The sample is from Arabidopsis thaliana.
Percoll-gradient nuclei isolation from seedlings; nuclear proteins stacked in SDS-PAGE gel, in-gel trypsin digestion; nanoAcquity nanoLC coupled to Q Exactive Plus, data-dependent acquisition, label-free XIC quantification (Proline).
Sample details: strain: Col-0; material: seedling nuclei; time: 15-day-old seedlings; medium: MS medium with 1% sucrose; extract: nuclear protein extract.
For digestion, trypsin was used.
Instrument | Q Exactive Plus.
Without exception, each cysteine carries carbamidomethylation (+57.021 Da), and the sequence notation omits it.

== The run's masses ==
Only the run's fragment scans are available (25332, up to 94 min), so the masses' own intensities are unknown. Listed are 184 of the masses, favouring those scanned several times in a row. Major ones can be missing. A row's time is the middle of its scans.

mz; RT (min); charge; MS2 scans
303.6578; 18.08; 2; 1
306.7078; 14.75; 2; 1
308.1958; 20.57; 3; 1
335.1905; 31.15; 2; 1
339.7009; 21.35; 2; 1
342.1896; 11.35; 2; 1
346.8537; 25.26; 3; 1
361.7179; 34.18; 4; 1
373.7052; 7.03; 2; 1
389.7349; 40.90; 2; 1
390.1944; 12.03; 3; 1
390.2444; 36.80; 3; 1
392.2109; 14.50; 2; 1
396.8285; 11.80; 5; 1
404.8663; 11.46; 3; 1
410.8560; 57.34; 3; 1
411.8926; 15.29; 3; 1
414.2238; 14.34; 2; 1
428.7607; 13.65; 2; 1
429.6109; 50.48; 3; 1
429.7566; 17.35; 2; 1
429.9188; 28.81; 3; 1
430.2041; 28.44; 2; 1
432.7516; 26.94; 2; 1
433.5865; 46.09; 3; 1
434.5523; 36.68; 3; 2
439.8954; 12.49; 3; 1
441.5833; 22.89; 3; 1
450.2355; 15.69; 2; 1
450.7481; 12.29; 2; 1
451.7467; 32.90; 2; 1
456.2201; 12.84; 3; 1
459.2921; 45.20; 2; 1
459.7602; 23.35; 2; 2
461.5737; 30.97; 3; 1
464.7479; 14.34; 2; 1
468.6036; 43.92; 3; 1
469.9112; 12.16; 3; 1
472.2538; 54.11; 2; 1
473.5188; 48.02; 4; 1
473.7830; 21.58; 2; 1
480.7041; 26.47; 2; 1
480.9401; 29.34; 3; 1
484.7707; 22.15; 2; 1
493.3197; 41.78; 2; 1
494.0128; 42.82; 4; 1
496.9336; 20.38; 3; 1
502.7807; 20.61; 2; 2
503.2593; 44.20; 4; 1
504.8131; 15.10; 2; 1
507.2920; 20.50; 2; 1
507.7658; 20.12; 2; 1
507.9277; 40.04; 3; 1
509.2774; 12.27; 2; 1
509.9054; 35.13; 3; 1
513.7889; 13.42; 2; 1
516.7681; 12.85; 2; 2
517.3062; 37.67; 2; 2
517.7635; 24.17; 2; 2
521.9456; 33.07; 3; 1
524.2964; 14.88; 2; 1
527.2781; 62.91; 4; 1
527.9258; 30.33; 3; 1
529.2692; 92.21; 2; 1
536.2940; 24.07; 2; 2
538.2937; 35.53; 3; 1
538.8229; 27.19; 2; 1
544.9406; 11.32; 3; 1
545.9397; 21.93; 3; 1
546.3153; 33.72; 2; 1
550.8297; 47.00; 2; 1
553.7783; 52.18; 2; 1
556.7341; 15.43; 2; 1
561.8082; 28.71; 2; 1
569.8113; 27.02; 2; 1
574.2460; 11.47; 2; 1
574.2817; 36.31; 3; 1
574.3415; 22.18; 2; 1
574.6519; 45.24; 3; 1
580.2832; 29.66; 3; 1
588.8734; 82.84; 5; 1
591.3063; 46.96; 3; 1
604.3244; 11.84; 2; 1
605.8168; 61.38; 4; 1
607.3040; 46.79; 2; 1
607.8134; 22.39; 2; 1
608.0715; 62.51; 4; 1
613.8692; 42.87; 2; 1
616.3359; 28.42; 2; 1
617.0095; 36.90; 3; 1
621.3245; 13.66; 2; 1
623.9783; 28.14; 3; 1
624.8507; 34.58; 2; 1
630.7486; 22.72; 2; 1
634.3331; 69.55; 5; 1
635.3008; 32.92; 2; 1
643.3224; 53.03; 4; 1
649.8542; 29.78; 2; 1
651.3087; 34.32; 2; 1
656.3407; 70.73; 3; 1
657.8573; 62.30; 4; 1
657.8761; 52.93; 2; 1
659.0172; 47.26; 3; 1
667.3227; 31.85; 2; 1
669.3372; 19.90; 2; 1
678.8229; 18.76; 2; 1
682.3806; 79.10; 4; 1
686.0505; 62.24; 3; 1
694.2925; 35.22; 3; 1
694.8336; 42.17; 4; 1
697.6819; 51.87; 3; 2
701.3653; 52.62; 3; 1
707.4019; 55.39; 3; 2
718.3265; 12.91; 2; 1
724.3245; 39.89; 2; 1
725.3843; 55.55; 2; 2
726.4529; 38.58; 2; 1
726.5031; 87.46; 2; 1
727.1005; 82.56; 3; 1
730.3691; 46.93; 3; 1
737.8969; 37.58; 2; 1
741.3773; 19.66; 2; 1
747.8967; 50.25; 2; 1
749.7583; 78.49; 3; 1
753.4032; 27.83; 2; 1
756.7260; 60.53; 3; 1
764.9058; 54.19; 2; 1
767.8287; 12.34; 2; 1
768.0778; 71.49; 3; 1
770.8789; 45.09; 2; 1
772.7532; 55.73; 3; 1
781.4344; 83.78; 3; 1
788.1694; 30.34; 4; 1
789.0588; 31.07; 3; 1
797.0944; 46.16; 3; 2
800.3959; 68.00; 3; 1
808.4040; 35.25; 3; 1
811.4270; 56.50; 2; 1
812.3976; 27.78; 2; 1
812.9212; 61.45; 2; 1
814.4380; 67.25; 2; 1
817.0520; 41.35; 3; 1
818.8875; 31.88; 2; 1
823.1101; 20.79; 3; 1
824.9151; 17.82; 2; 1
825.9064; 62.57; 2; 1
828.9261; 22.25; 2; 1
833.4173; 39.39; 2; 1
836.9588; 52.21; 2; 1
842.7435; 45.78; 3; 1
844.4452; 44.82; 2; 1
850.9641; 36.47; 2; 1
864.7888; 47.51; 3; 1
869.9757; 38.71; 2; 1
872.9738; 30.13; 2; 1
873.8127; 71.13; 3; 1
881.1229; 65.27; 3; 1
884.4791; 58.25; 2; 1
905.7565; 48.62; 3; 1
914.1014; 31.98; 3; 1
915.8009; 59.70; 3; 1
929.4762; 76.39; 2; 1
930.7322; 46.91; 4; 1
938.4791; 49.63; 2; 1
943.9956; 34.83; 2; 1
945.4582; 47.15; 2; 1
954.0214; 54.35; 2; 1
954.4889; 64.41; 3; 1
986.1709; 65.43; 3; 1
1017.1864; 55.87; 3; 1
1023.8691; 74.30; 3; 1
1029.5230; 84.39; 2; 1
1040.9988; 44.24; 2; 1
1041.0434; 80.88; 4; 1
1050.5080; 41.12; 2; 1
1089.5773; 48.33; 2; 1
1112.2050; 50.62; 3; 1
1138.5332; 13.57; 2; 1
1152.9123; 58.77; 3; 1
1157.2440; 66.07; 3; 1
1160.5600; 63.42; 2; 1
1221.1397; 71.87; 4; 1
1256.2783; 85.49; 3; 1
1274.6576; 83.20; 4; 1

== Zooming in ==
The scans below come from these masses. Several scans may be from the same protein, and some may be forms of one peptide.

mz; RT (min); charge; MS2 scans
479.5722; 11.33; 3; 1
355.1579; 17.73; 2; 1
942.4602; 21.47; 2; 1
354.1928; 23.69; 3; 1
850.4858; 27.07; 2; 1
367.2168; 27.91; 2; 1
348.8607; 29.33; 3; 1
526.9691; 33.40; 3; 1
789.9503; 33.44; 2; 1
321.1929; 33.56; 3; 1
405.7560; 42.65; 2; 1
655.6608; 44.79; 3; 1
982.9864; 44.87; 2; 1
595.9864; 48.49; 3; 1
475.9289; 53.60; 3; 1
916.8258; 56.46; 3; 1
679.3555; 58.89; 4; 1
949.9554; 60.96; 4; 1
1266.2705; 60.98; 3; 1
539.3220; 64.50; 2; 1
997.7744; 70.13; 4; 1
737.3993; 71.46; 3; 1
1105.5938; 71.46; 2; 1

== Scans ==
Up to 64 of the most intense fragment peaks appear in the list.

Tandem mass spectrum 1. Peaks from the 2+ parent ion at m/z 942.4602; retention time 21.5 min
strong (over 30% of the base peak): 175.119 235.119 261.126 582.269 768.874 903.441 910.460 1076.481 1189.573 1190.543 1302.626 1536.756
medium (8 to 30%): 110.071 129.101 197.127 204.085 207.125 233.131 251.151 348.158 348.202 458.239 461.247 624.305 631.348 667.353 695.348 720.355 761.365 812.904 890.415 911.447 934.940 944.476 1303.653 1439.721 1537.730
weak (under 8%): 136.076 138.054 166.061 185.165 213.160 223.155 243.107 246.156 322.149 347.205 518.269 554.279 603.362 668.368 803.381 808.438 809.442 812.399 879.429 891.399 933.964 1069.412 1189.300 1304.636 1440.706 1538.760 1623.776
Annotated peaks: y10 (1189.573), y9 (1076.481), prec-64^2+ (910.460), b2 (261.126), PH internal (235.119), y1 (175.119), y13^2+ (768.874), b5 (582.269), y11 (1302.626), y13 (1536.756), b6 (695.348), b3 (348.158), b2-64 (197.127), y5 (624.305), a2 (233.131), y7 (890.415), y6 (761.365), PHI internal (348.202), PH-28 internal (207.125), imm H (110.071), HI internal (251.151), y4 (461.247), b13 (1537.730), y12^2+ (720.355), y14^2+ isotope (812.904), y12 (1439.721), SPH internal (322.149), y14 (1623.776), a5 (554.279), y14^2+ (812.399), y3 (347.205), b7 (808.438), imm Y (136.076), y14-18^2+ (803.381), y2 (246.156), b5-64 (518.269), HI-28 internal (223.155)
Candidate peptides:
* M[+15.9949]LSPHILGEEHYNTAR - near certain
From: ATP synthase subunit beta-1, mitochondrial (At5g08670, P83483) (or a close relative)

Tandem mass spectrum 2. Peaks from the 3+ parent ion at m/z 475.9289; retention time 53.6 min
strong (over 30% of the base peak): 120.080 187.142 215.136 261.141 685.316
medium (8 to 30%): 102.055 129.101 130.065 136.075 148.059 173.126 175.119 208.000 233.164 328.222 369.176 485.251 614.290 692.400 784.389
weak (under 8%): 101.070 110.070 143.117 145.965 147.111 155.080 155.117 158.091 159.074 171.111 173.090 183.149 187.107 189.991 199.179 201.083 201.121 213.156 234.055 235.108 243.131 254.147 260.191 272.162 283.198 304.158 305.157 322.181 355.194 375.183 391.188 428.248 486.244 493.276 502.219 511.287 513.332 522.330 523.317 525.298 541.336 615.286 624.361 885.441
Annotated peaks: imm F (120.080), y3 (485.251), y1 (175.119), y4 (614.290), imm Y (136.075), a2 (129.101), imm E (102.055), y6 (784.389), b7-18 (624.361), b5 (428.248), y2-17 (305.157), b6-18 (523.317), GLT internal (272.162), y7 (885.441), y3^2+ (243.131), b6 (541.336), GLT-18 internal (254.147), y1-17 (158.091)
Candidate peptides:
* VGLTGLTVAEYFR - near certain
From: ATP synthase subunit beta-1, mitochondrial (At5g08670, P83483) (or a close relative)

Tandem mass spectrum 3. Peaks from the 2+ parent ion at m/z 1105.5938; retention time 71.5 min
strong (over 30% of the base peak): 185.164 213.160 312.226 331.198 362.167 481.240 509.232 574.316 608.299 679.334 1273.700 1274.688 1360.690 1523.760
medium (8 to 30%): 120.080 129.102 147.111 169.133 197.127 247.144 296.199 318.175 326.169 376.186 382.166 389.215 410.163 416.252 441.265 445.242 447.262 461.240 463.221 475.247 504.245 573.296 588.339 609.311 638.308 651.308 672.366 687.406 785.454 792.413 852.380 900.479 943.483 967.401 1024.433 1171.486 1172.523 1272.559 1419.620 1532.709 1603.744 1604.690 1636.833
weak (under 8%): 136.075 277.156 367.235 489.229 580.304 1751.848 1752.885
Annotated peaks: b2 (213.160), y11 (1273.700), a2 (185.164), b5 (574.316), y13 (1523.760), y12 (1360.690), b3 (312.226), y3 (331.198), y5 (573.296), y4 (445.242), VVFD internal (461.240), y6 (672.366), FDI internal (376.186), y7 (785.454), imm F (120.080), y8 (900.479), y1-18 (129.102), y14 (1636.833), b6 (687.406), y1 (147.111), VF internal (247.144), y10-17^2+ (580.304), IY internal (277.156), imm Y (136.075)
Candidate peptides:
* IVVFDIYSPLYDLVQNPSK - near certain
From: GDSL esterase/lipase APG (APG, Q9LU14)

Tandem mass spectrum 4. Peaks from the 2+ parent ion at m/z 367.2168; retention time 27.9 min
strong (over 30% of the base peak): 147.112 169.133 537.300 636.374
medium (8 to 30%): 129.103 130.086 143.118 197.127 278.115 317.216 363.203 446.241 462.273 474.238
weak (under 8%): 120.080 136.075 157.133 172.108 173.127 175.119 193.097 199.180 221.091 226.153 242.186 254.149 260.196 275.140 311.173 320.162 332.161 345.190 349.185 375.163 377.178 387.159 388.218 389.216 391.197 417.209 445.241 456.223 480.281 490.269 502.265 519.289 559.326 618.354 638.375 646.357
Annotated peaks: a2 (169.133), y5 (537.300), y1 (147.112), y1-17 (130.086), y1-18 (129.103), b2 (197.127), y3 (317.216), b3 (254.149), GYAV internal (391.197), y4 (480.281), imm Y (136.075), GY internal (221.091), GY-28 internal (193.097), a4 (389.216), b4 (417.209), a3 (226.153)
Candidate peptides:
* VPGYAVK - toss-up
* PVGYAVK - long shot
These differ by one swap of neighbours.
From: Probable fructokinase-5 (At4g10260, O82616), if the peptide is right

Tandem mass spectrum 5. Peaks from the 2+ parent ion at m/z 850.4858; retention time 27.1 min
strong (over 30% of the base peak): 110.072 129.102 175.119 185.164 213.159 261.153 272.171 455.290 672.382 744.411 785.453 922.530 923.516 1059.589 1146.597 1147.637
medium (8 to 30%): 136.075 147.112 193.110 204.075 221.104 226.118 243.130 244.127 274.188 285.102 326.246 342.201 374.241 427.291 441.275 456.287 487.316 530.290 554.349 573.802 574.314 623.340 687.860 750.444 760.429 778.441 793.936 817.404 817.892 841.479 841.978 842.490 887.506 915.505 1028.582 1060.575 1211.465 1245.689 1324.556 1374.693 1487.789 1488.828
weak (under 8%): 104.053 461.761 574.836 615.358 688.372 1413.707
Annotated peaks: y8 (922.530), y6 (672.382), y10 (1146.597), y7 (785.453), b2 (213.159), y1 (175.119), imm H (110.072), y13^2+ (744.411), b4 (455.290), y9 (1059.589), a2 (185.164), prec-17^2+ (841.978), y11 (1245.689), VLE internal (342.201), b3 (326.246), b8 (915.505), y12^2+ (687.860), y11^2+ (623.340), b9 (1028.582), y9^2+ (530.290), b7-18 (760.429), y10^2+ (573.802), b7 (778.441), prec-18^2+ (841.479), y2 (274.188), a4 (427.291), a8 (887.506), y13 (1487.789), a7 (750.444), y14^2+ (793.936), b5 (554.349), y8^2+ (461.761), y5 (615.358)
Candidate peptides:
* LVLEVSHHLGQNVVR - near certain
From: ATP synthase subunit beta-1, mitochondrial (At5g08670, P83483) (or a close relative)

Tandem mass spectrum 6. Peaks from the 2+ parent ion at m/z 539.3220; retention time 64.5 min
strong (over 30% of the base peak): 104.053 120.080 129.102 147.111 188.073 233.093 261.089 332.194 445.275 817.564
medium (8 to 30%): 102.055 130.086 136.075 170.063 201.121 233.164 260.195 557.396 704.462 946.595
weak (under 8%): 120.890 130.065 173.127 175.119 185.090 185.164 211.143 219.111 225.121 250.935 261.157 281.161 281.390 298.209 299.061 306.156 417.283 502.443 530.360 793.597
Annotated peaks: b2 (261.089), a2 (233.093), imm F (120.080), imm M (104.053), y1-18 (129.102), y7 (817.564), LFA internal (332.194), y1 (147.111), LFAL internal (445.275), y8 (946.595), y6 (704.462), y2 (260.195), y5 (557.396), y1-17 (130.086), LF-28 internal (233.164), imm E (102.055), FA internal (219.111), LF internal (261.157), ALL internal (298.209)
Candidate peptides:
* MELFALLIK - near certain
From: Galactolipid galactosyltransferase SFR2, chloroplastic (SFR2, Q93Y07)

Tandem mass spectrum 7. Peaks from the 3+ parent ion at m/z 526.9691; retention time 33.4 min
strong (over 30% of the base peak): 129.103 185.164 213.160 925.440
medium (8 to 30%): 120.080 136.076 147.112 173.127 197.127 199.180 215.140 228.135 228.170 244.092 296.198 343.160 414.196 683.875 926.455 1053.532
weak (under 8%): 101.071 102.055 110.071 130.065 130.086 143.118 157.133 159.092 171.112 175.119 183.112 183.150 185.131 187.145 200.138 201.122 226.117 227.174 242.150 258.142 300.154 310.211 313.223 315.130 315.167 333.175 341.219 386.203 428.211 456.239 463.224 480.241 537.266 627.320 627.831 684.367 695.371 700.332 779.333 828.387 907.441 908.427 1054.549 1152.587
Annotated peaks: y1-18 (129.103), a2 (185.164), y8 (925.440), b2 (213.160), VK internal (228.170), imm F (120.080), y1 (147.112), y12^2+ (683.875), TV-28 internal (173.127), imm Y (136.076), LL-28 internal (199.180), LT-18 internal (197.127), LT internal (215.140), y9 (1053.532), LT-28 internal (187.145), y1-17 (130.086), y6 (700.332), y5 (537.266), y3-18 (315.167), TV internal (201.122), y3 (333.175), y11^2+ (627.320), PQ internal (226.117), LL internal (227.174), y7 (828.387), TV-18 internal (183.112), y8^2+ (463.224), y10 (1152.587), y2-18 (258.142), y8-18 (907.441), imm E (102.055), imm Q (101.071), y8-17 (908.427), y4 (480.241)
Candidate peptides:
* VLLTVKPQYGFGEK - near certain
From: Peptidyl-prolyl cis-trans isomerase FKBP62 (FKBP62, Q38931)

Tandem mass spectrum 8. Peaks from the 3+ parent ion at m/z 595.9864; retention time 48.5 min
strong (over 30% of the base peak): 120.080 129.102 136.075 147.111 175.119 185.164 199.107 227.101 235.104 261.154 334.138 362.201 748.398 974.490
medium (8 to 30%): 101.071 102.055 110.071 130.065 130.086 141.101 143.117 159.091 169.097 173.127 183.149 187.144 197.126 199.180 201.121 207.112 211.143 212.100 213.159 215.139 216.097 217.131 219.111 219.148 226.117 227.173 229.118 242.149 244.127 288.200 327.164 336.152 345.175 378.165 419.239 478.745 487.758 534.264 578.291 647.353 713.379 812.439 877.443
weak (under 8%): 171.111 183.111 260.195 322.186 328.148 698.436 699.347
Annotated peaks: y6 (748.398), y8 (974.490), y1 (175.119), b4-17^2+ (199.107), y7 (877.443), y8^2+ (487.758), y3 (419.239), y4 (534.264), b7 (713.379), y5 (647.353), imm E (102.055), b8 (812.439), y8-18^2+ (478.745), y2 (288.200), PET internal (328.148)
Candidate peptides:
* GDKLIEGVPETLDMLR - near certain
From: Phosphoglycolate phosphatase 1B, chloroplastic (PGLP1B, P0DKC4) (or a close relative)

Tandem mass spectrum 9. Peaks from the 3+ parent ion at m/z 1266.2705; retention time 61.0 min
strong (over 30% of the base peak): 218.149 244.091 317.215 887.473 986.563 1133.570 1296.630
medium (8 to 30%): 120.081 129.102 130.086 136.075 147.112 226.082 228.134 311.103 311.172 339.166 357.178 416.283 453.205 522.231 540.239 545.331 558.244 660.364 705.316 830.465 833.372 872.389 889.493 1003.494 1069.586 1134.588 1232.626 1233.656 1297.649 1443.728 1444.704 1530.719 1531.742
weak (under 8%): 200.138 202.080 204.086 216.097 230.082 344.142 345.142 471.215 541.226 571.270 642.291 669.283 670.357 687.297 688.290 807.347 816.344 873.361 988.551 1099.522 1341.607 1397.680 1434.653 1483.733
Annotated peaks: y9 (887.473), b2 (244.091), y2 (218.149), y10 (986.563), y3 (317.215), y11 (1133.570), y12 (1296.630), y8 (830.465), y6 (660.364), y1 (147.112), b2-18 (226.082), y1-18 (129.102), y5 (545.331), y14 (1530.719), b3 (357.178), y4 (416.283), b5-18 (540.239), b8-18 (872.389), b3-18 (339.166), y13 (1443.728), b4-18 (453.205), y11-64 (1069.586), NI internal (228.134), imm F (120.081), imm Y (136.075), y1-17 (130.086), b5 (558.244), b6 (705.316), b9 (1003.494), YM[+15.9949] internal (311.103), b7 (833.372), SEQ internal (345.142), y2-18 (200.138), b8-17 (873.361), DDL internal (344.142), b6-18 (687.297), b5-17 (541.226), y25^2+ (1397.680), b6-17 (688.290), a2 (216.097), NS internal (202.080), b4 (471.215), b7-17 (816.344), b10-17 (1099.522)
Candidate peptides:
* ENINSFQGLLDGKYDDLSEQSFYM[+15.9949]VGGIDEVVAK - near certain
From: ATP synthase subunit beta-1, mitochondrial (At5g08670, P83483) (or a close relative)

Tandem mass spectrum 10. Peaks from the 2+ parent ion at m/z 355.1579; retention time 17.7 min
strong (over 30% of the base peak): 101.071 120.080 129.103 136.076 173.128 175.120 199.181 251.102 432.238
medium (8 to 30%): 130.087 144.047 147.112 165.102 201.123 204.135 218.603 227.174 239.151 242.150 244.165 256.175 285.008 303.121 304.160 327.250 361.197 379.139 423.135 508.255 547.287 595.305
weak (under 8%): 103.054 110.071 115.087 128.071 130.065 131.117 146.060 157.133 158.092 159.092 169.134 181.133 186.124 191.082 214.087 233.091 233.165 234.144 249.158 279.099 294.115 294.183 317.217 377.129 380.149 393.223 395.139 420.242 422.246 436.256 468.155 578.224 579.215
Annotated peaks: none made
Candidate peptides: no peptide assigned

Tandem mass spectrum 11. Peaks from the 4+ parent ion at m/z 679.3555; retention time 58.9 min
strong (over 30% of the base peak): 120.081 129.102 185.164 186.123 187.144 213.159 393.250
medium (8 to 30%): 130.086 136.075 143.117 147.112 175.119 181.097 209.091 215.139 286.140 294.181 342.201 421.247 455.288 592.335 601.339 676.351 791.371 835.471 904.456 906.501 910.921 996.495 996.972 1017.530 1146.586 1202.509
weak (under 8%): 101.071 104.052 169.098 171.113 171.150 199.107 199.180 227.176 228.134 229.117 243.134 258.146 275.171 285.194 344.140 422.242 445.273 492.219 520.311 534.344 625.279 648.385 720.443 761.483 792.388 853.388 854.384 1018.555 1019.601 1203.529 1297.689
Annotated peaks: y1-18 (129.102), imm F (120.081), imm Y (136.075), b4-18 (421.247), y8 (906.501), y15^2+ (904.456), y17^2+ (996.495), y1 (147.112), b2-18 (209.091), y5 (592.335), y7 (835.471), PST internal (286.140), y1-17 (130.086), imm M (104.052), y4 (445.273), y6 (720.443), y9 (1019.601), imm Q (101.071), y2-17 (258.146), a2 (199.107), y2 (275.171), VGK internal (285.194), y11 (1297.689), b5-18 (520.311)
Candidate peptides:
* EPLVVGKPSTFMMDYLADKFGIQK - very likely
From: Phosphoglycolate phosphatase 1B, chloroplastic (PGLP1B, P0DKC4) (or a close relative)

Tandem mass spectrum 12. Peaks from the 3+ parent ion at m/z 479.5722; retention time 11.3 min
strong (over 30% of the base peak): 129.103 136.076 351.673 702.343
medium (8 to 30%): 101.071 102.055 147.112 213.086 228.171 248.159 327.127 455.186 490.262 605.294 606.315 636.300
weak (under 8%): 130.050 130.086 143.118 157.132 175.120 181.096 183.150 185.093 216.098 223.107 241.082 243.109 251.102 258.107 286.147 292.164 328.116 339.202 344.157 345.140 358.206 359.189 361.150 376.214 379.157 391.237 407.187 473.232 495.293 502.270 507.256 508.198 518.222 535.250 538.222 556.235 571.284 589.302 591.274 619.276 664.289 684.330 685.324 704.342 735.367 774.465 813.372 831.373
Annotated peaks: y6 (702.343), y1-18 (129.103), imm Y (136.076), y6^2+ (351.673), imm E (102.055), y4 (490.262), y5 (605.294), b2 (228.171), y1 (147.112), b5 (606.315), imm Q (101.071), PDNQ internal (455.186), y2 (248.159), PD internal (213.086), PDN internal (327.127), y1-17 (130.086), NQT internal (344.157), QE internal (258.107), SQ internal (216.098), y6-17 (685.324), b5-17 (589.302), b6 (735.367), y4-17 (473.232), b3 (391.237), y7-18 (813.372), YS-28 internal (223.107), y3-17 (359.189), YS internal (251.102), y6-18 (684.330), NQ internal (243.109), PDNQT internal (556.235), y7-18^2+ (407.187), KYSQ internal (507.256), y3-18 (358.206), y7 (831.373), SQE internal (345.140), y3 (376.214), KY internal (292.164), PD-28 internal (185.093)
Candidate peptides:
* VKYSQEPDNQTK - near certain
From: Large ribosomal subunit protein uL22y (RPL17B, P51413)

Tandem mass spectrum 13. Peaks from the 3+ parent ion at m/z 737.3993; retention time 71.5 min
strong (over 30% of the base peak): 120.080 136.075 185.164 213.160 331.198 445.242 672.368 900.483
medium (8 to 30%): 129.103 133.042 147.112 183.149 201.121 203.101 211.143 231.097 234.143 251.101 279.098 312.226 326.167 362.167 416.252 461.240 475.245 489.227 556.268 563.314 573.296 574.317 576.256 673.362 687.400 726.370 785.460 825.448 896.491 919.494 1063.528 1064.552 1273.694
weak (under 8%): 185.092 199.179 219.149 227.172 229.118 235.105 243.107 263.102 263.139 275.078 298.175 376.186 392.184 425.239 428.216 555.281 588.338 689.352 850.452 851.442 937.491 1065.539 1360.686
The same neutral mass as scan 3, in a different charge state and at about the same time. The peaks in common include that scan's y3, y4, y5, y6, y7, y8, y11 and y12.
Annotated peaks: imm Y (136.075), b2 (213.160), a2 (185.164), y3 (331.198), y6 (672.368), y8 (900.483), imm F (120.080), y4 (445.242), y9 (1063.528), y5 (573.296), PL-28 internal (183.149), b5 (574.317), VFD internal (362.167), PL internal (211.143), y7 (785.460), y1-18 (129.103), b3 (312.226), YD internal (279.098), y5-17 (556.268), y1 (147.112), DI-28 internal (201.121), b6 (687.400), y11 (1273.694), b8-18 (919.494), YS internal (251.101), VVFD internal (461.240), y2 (234.143), FDI internal (376.186), DI internal (229.118), y4-17 (428.216), y5-18 (555.281), SPL internal (298.175), b7 (850.452), SP internal (185.092), y12 (1360.686), b8 (937.491), FD-28 internal (235.105), QN internal (243.107), FD internal (263.102)
Candidate peptides:
* IVVFDIYSPLYDLVQNPSK - near certain
From: GDSL esterase/lipase APG (APG, Q9LU14)

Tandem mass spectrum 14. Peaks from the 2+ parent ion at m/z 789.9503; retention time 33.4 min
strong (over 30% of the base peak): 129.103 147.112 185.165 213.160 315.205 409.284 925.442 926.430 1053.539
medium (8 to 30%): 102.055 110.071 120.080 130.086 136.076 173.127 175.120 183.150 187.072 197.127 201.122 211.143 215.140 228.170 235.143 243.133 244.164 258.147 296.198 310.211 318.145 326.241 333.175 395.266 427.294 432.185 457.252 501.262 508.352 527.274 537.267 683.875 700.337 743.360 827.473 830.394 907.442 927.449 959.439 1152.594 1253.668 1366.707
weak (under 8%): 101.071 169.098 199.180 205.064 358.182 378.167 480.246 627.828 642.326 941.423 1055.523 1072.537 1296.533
Same neutral mass as scan 7, at another charge and at about the same time. Recurring here: that scan's y3, y4, y5, y6, y8, y9, y10 and y12^2+.
Annotated peaks: y8 (925.442), y1-18 (129.103), b2 (213.160), a2 (185.165), y9 (1053.539), y1 (147.112), b4-18 (409.284), imm Y (136.076), b4 (427.294), y11 (1253.668), imm F (120.080), LT internal (215.140), y12^2+ (683.875), y1-17 (130.086), b3 (326.241), y10 (1152.594), y3 (333.175), y5 (537.267), GE internal (187.072), LT-18 internal (197.127), b5-18 (508.352), TV-28 internal (173.127), y6 (700.337), imm E (102.055), VK internal (228.170), y2-18 (258.147), TV internal (201.122), y9^2+ (527.274), y8-18 (907.442), y4 (480.246), imm Q (101.071)
Candidate peptides:
* VLLTVKPQYGFGEK - near certain
From: Peptidyl-prolyl cis-trans isomerase FKBP62 (FKBP62, Q38931)

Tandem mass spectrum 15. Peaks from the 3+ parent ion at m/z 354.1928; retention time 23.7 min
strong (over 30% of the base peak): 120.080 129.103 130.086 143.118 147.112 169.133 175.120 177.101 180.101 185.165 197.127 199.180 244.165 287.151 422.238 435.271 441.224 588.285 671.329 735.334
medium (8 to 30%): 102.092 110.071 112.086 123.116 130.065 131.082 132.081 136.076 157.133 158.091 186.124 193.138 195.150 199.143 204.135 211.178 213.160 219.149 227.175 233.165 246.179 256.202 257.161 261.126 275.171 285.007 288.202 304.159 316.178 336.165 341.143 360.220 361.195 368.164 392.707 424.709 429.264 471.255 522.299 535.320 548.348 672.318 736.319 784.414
Annotated peaks: y4 (588.285), imm F (120.080), a2 (185.165), y5-64 (671.329), y1 (175.120), y3 (441.224), y5 (735.334), y1-17 (158.091), y2 (304.159), imm H (110.071), y6-64^2+ (392.707), y6^2+ (424.709), y5^2+ (368.164), b2-18 (195.150), b2 (213.160), y6-64 (784.414), imm R-17 (112.086), y5-64^2+ (336.165)
Candidate peptides:
* VLLM[+15.9949]FHER - near certain
From: Galactolipid galactosyltransferase SFR2, chloroplastic (SFR2, Q93Y07)

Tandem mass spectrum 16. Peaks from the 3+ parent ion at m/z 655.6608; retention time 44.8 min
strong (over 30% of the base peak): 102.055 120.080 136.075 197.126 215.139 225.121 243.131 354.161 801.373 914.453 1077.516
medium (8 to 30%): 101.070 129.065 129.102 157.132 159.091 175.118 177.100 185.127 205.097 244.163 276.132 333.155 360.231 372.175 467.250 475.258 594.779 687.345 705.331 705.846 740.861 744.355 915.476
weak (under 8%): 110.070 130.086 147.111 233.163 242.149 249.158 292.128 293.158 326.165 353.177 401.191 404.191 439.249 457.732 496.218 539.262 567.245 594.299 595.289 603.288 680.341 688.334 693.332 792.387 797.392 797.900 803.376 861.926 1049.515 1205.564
Annotated peaks: y8 (801.373), a2 (215.139), imm F (120.080), b3-18 (354.161), y9 (914.453), b2 (243.131), imm Y (136.075), b2-18 (225.121), y10 (1077.516), a1 (102.055), y3 (360.231), y7 (744.355), y1 (175.118), y13^2+ (705.331), FQ internal (276.132), imm Q (101.070), y14^2+ (740.861), y4 (475.258), b4-18 (467.250), y6 (687.345), b3 (372.175), GF-28 internal (177.100), GF internal (205.097), LA-28 internal (157.132), y11-17^2+ (594.779), LA internal (185.127), AG internal (129.065), y15^2+ isotope (797.900), y15^2+ (797.392), AGFQ internal (404.191), y10^2+ (539.262), y11 (1205.564), QY internal (292.128), y8^2+ (401.191), y16^2+ (861.926), LAG internal (242.149), y9^2+ (457.732), y11^2+ (603.288)
Candidate peptides:
* ELELAGFQYLGGPDDGKR - near certain
From: Phosphoglycolate phosphatase 1B, chloroplastic (PGLP1B, P0DKC4) (or a close relative)

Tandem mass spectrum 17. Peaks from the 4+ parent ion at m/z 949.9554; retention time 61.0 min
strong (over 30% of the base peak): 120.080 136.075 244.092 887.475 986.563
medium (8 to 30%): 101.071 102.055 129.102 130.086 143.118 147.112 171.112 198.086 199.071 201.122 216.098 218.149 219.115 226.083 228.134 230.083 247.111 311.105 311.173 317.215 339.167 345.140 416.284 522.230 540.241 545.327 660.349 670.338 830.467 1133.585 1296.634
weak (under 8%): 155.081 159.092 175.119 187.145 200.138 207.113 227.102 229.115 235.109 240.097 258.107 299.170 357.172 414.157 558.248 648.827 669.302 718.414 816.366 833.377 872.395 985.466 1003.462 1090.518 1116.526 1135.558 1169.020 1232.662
Same neutral mass as scan 9, in a different charge state and at about the same time. The peaks in common include that scan's y4, y5, y6, y8, y9, y10, y11 and y12.
Annotated peaks: y9 (887.475), imm F (120.080), imm Y (136.075), y10 (986.563), b2 (244.092), y1-18 (129.102), y8 (830.467), y1 (147.112), y2 (218.149), y3 (317.215), y11 (1133.585), b2-18 (226.083), y6 (660.349), NI internal (228.134), YM[+15.9949] internal (311.105), y2-17 (201.122), y12 (1296.634), a2 (216.098), a1 (102.055), M[+15.9949]V-28 internal (219.115), y5 (545.327), M[+15.9949]V internal (247.111), y4 (416.284), b5-18 (540.241), imm Q (101.071), GL internal (171.112), GL-28 internal (143.118), SEQ internal (345.140), b3-18 (339.167), y1-17 (130.086), QGL internal (299.170), SF-28 internal (207.113), y2-18 (200.138), b21-17^2+ (1169.020), b7 (833.377), y12^2+ (648.827), EQ internal (258.107), SF internal (235.109), b5 (558.248), LD internal (229.115), b3 (357.172), b8-18 (872.395), b9-18 (985.466), EQ-18 internal (240.097)
Candidate peptides:
* ENINSFQGLLDGKYDDLSEQSFYM[+15.9949]VGGIDEVVAK - very likely
From: ATP synthase subunit beta-1, mitochondrial (At5g08670, P83483) (or a close relative)

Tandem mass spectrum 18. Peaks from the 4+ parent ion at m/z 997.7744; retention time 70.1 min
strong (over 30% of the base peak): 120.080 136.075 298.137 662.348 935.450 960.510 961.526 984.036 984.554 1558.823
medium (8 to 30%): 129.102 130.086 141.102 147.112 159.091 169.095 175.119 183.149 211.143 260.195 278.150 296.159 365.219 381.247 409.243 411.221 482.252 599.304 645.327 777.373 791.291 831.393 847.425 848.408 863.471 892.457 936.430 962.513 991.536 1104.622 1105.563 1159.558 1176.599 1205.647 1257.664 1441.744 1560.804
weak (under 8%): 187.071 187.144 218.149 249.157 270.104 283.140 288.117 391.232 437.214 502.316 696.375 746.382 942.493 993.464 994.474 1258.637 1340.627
Annotated peaks: b9 (960.510), imm Y (136.075), imm F (120.080), b3-17 (298.137), y14 (1558.823), y18^2+ (984.036), PPTI internal (409.243), b14 (1441.744), y1 (147.112), y7 (863.471), PPT-18 internal (278.150), y1-18 (129.102), y9 (1104.622), b12 (1257.664), y10 (1205.647), y8 (991.536), b8 (847.425), b6 (599.304), b2-17 (169.095), PPT internal (296.159), y2 (260.195), IP internal (211.143), IPAE internal (411.221), IP-28 internal (183.149), y1-17 (130.086), PAN internal (283.140), b7 (746.382), y3^2+ (187.144), b9-18 (942.493), y4 (502.316), GE internal (187.071)
Candidate peptides:
* KGENAVFTIPAELAYGESGSPPTIPANATLQFDVELLK - very likely
From: Peptidyl-prolyl cis-trans isomerase FKBP62 (FKBP62, Q38931)

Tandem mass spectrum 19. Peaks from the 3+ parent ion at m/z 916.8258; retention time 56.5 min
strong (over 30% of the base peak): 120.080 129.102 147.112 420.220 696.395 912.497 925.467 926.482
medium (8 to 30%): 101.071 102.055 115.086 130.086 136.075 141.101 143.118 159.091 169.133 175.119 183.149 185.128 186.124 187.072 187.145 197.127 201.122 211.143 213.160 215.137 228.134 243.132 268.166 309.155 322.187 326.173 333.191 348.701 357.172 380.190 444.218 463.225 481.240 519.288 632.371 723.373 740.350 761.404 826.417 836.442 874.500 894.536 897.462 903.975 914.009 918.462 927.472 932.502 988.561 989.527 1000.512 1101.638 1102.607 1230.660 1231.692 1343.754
Annotated peaks: b11 (925.467), y1-18 (129.102), y16^2+ (912.497), y1 (147.112), y3 (420.220), y8 (988.561), y10 (1230.660), y9 (1101.638), b10 (826.417), PPN internal (309.155), imm W (159.091), y1-17 (130.086), y2 (333.191), y4 (519.288), PPNA internal (380.190), PPNAT internal (481.240), y7 (874.500), b2 (186.124), y16-17^2+ (903.975), y11 (1343.754), GAV internal (228.134), y5 (632.371), imm E (102.055), AVP internal (268.166)
Candidate peptides:
* GKPASAGEGAVPPNATLEINLELVSWK - near certain
From: Peptidyl-prolyl cis-trans isomerase FKBP62 (FKBP62, Q38931)

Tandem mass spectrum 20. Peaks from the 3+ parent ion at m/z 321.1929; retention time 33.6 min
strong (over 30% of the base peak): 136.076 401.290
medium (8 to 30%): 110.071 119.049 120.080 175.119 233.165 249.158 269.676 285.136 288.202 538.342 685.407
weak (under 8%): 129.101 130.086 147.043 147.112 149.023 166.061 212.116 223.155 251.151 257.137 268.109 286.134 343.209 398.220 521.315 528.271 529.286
Annotated peaks: imm Y (136.076), y3 (401.290), imm H (110.071), imm F (120.080), y4 (538.342), y1 (175.119), y4^2+ (269.676), FH internal (285.136), y2 (288.202), y5 (685.407), a2 (249.158), y5^2+ (343.209), IFH internal (398.220), FH-28 internal (257.137), HI-28 internal (223.155), HI internal (251.151), y4-17 (521.315)
Candidate peptides:
* YIFHILR - near certain
From: Vesicle-associated membrane protein 714 (VAMP714, Q9FMR5)

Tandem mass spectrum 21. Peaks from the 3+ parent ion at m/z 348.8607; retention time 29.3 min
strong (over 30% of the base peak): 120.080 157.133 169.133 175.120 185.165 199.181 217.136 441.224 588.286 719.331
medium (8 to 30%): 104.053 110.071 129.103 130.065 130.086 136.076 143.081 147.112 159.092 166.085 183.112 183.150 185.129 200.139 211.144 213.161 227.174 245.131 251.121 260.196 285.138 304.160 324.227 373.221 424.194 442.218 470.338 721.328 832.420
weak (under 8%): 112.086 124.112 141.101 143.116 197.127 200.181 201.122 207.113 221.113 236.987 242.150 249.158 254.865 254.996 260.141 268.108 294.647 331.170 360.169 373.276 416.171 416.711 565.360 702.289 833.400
Relative to scan 15, the neutral mass is about 16.00 Da lighter. The peaks in common include scan 15's b2, y1, y2, y3 and y4. Shifted by that mass, divided by the ion's charge: that scan's y5 to 719.331, y5^2+ to 360.169, y6^2+ to 416.711.
Annotated peaks: y4 (588.286), y5 (719.331), a2 (185.165), LL-28 internal (199.181), imm F (120.080), y1 (175.120), LM-28 internal (217.136), y3 (441.224), LL internal (227.174), imm H (110.071), imm M (104.053), y2 (304.160), LM internal (245.131), FH internal (285.138), b2 (213.161), y6 (832.420), y3-17 (424.194), y3^2+ (221.113), y5-17 (702.289), y6^2+ (416.711), y5^2+ (360.169), y4^2+ (294.647), imm R-17 (112.086)
Candidate peptides:
* VLLMFHER - near certain
From: Galactolipid galactosyltransferase SFR2, chloroplastic (SFR2, Q93Y07)

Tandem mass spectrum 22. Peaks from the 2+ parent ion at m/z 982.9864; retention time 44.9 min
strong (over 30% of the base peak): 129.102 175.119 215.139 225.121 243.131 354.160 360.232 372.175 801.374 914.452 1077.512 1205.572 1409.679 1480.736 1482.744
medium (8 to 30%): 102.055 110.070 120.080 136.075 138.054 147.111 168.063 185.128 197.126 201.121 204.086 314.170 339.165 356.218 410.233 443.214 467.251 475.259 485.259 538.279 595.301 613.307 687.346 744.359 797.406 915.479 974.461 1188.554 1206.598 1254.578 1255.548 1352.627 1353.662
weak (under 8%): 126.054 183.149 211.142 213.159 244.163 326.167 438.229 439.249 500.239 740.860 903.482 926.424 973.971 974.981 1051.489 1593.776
The same neutral mass as scan 16, in a different charge state and at about the same time. The peaks in common include scan 16's y6, y7, y8, y9, y10, y11, y14^2+ and y15^2+.
Annotated peaks: y8 (801.374), y3 (360.232), b3 (372.175), y13 (1409.679), y10 (1077.512), b2 (243.131), y1 (175.119), y9 (914.452), a2 (215.139), y14 (1480.736), b3-18 (354.160), b2-18 (225.121), y11 (1205.572), imm F (120.080), y7 (744.359), y4 (475.259), y12 (1352.627), imm Y (136.075), a1 (102.055), y11-17 (1188.554), b4-18 (467.251), y6 (687.346), prec-17^2+ (974.461), y15^2+ (797.406), ELA internal (314.170), b4 (485.259), LA internal (185.128), b5-18 (538.279), b6 (613.307), b6-18 (595.301), LEL internal (356.218), b9 (1051.489), y14^2+ (740.860), y15 (1593.776), prec-18^2+ (973.971)
Candidate peptides:
* ELELAGFQYLGGPDDGKR - near certain
From: Phosphoglycolate phosphatase 1B, chloroplastic (PGLP1B, P0DKC4) (or a close relative)

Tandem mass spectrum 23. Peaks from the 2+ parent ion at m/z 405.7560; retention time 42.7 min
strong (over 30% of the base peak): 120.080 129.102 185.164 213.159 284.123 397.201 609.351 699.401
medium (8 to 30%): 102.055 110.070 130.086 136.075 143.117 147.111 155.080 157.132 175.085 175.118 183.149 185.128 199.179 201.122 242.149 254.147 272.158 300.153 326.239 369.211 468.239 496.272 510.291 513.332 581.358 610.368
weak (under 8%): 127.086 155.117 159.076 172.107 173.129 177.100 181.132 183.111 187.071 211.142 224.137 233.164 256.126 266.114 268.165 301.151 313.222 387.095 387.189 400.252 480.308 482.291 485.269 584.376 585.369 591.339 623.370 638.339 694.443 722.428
Annotated peaks: none made
Candidate peptides: no reliable match

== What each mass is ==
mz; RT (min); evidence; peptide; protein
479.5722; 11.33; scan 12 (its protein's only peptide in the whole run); VKYSQEPDNQTK; RPL17B (rests on one peptide)
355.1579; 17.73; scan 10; unknown; -
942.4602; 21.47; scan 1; M[+15.9949]LSPHILGEEHYNTAR; At5g08670 (or a close relative)
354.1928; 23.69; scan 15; VLLM[+15.9949]FHER; SFR2
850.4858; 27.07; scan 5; LVLEVSHHLGQNVVR; At5g08670 (or a close relative)
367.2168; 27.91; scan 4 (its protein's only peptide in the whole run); VPGYAVK (uncertain); At4g10260, if the peptide is right (rests on one peptide)
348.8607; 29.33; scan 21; VLLMFHER; SFR2
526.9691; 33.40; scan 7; VLLTVKPQYGFGEK; FKBP62
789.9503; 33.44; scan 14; VLLTVKPQYGFGEK; FKBP62
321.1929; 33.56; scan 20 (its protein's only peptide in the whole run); YIFHILR; VAMP714 (rests on one peptide)
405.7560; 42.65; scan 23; unknown; -
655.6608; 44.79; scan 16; ELELAGFQYLGGPDDGKR; PGLP1B (or a close relative)
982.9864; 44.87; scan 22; ELELAGFQYLGGPDDGKR; PGLP1B (or a close relative)
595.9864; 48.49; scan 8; GDKLIEGVPETLDMLR; PGLP1B (or a close relative)
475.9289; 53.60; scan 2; VGLTGLTVAEYFR; At5g08670 (or a close relative)
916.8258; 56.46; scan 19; GKPASAGEGAVPPNATLEINLELVSWK; FKBP62
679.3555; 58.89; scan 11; EPLVVGKPSTFMMDYLADKFGIQK; PGLP1B (or a close relative)
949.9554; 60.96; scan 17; ENINSFQGLLDGKYDDLSEQSFYM[+15.9949]VGGIDEVVAK; At5g08670 (or a close relative)
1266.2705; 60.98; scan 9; ENINSFQGLLDGKYDDLSEQSFYM[+15.9949]VGGIDEVVAK; At5g08670 (or a close relative)
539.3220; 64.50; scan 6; MELFALLIK; SFR2
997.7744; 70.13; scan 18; KGENAVFTIPAELAYGESGSPPTIPANATLQFDVELLK; FKBP62
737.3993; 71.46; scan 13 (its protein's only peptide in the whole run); IVVFDIYSPLYDLVQNPSK; APG (rests on one peptide)
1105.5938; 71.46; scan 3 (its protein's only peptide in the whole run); IVVFDIYSPLYDLVQNPSK; APG (rests on one peptide)

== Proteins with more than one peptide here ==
- Scans 1, 2, 5, 9 and 17: 4 peptides of ATP synthase subunit beta-1, mitochondrial (At5g08670, P83483). These scans cover residues 120-134, 309-321, 434-449 and 513-546 of its 556 residues. Each could also come from a close relative.
- Scans 6, 15 and 21: 2 peptides of Galactolipid galactosyltransferase SFR2, chloroplastic (SFR2, Q93Y07). These scans cover residues 1-9 and 410-417 of its 622 residues.
- Scans 7, 14, 18 and 19: 3 peptides of Peptidyl-prolyl cis-trans isomerase FKBP62 (FKBP62, Q38931). These scans cover residues 106-143 and 222-262 of its 551 residues.
- Scans 8, 11, 16 and 22: 3 peptides of Phosphoglycolate phosphatase 1B, chloroplastic (PGLP1B, P0DKC4). These scans cover residues 93-108, 177-194 and 275-298 of its 362 residues. Each could also come from a close relative.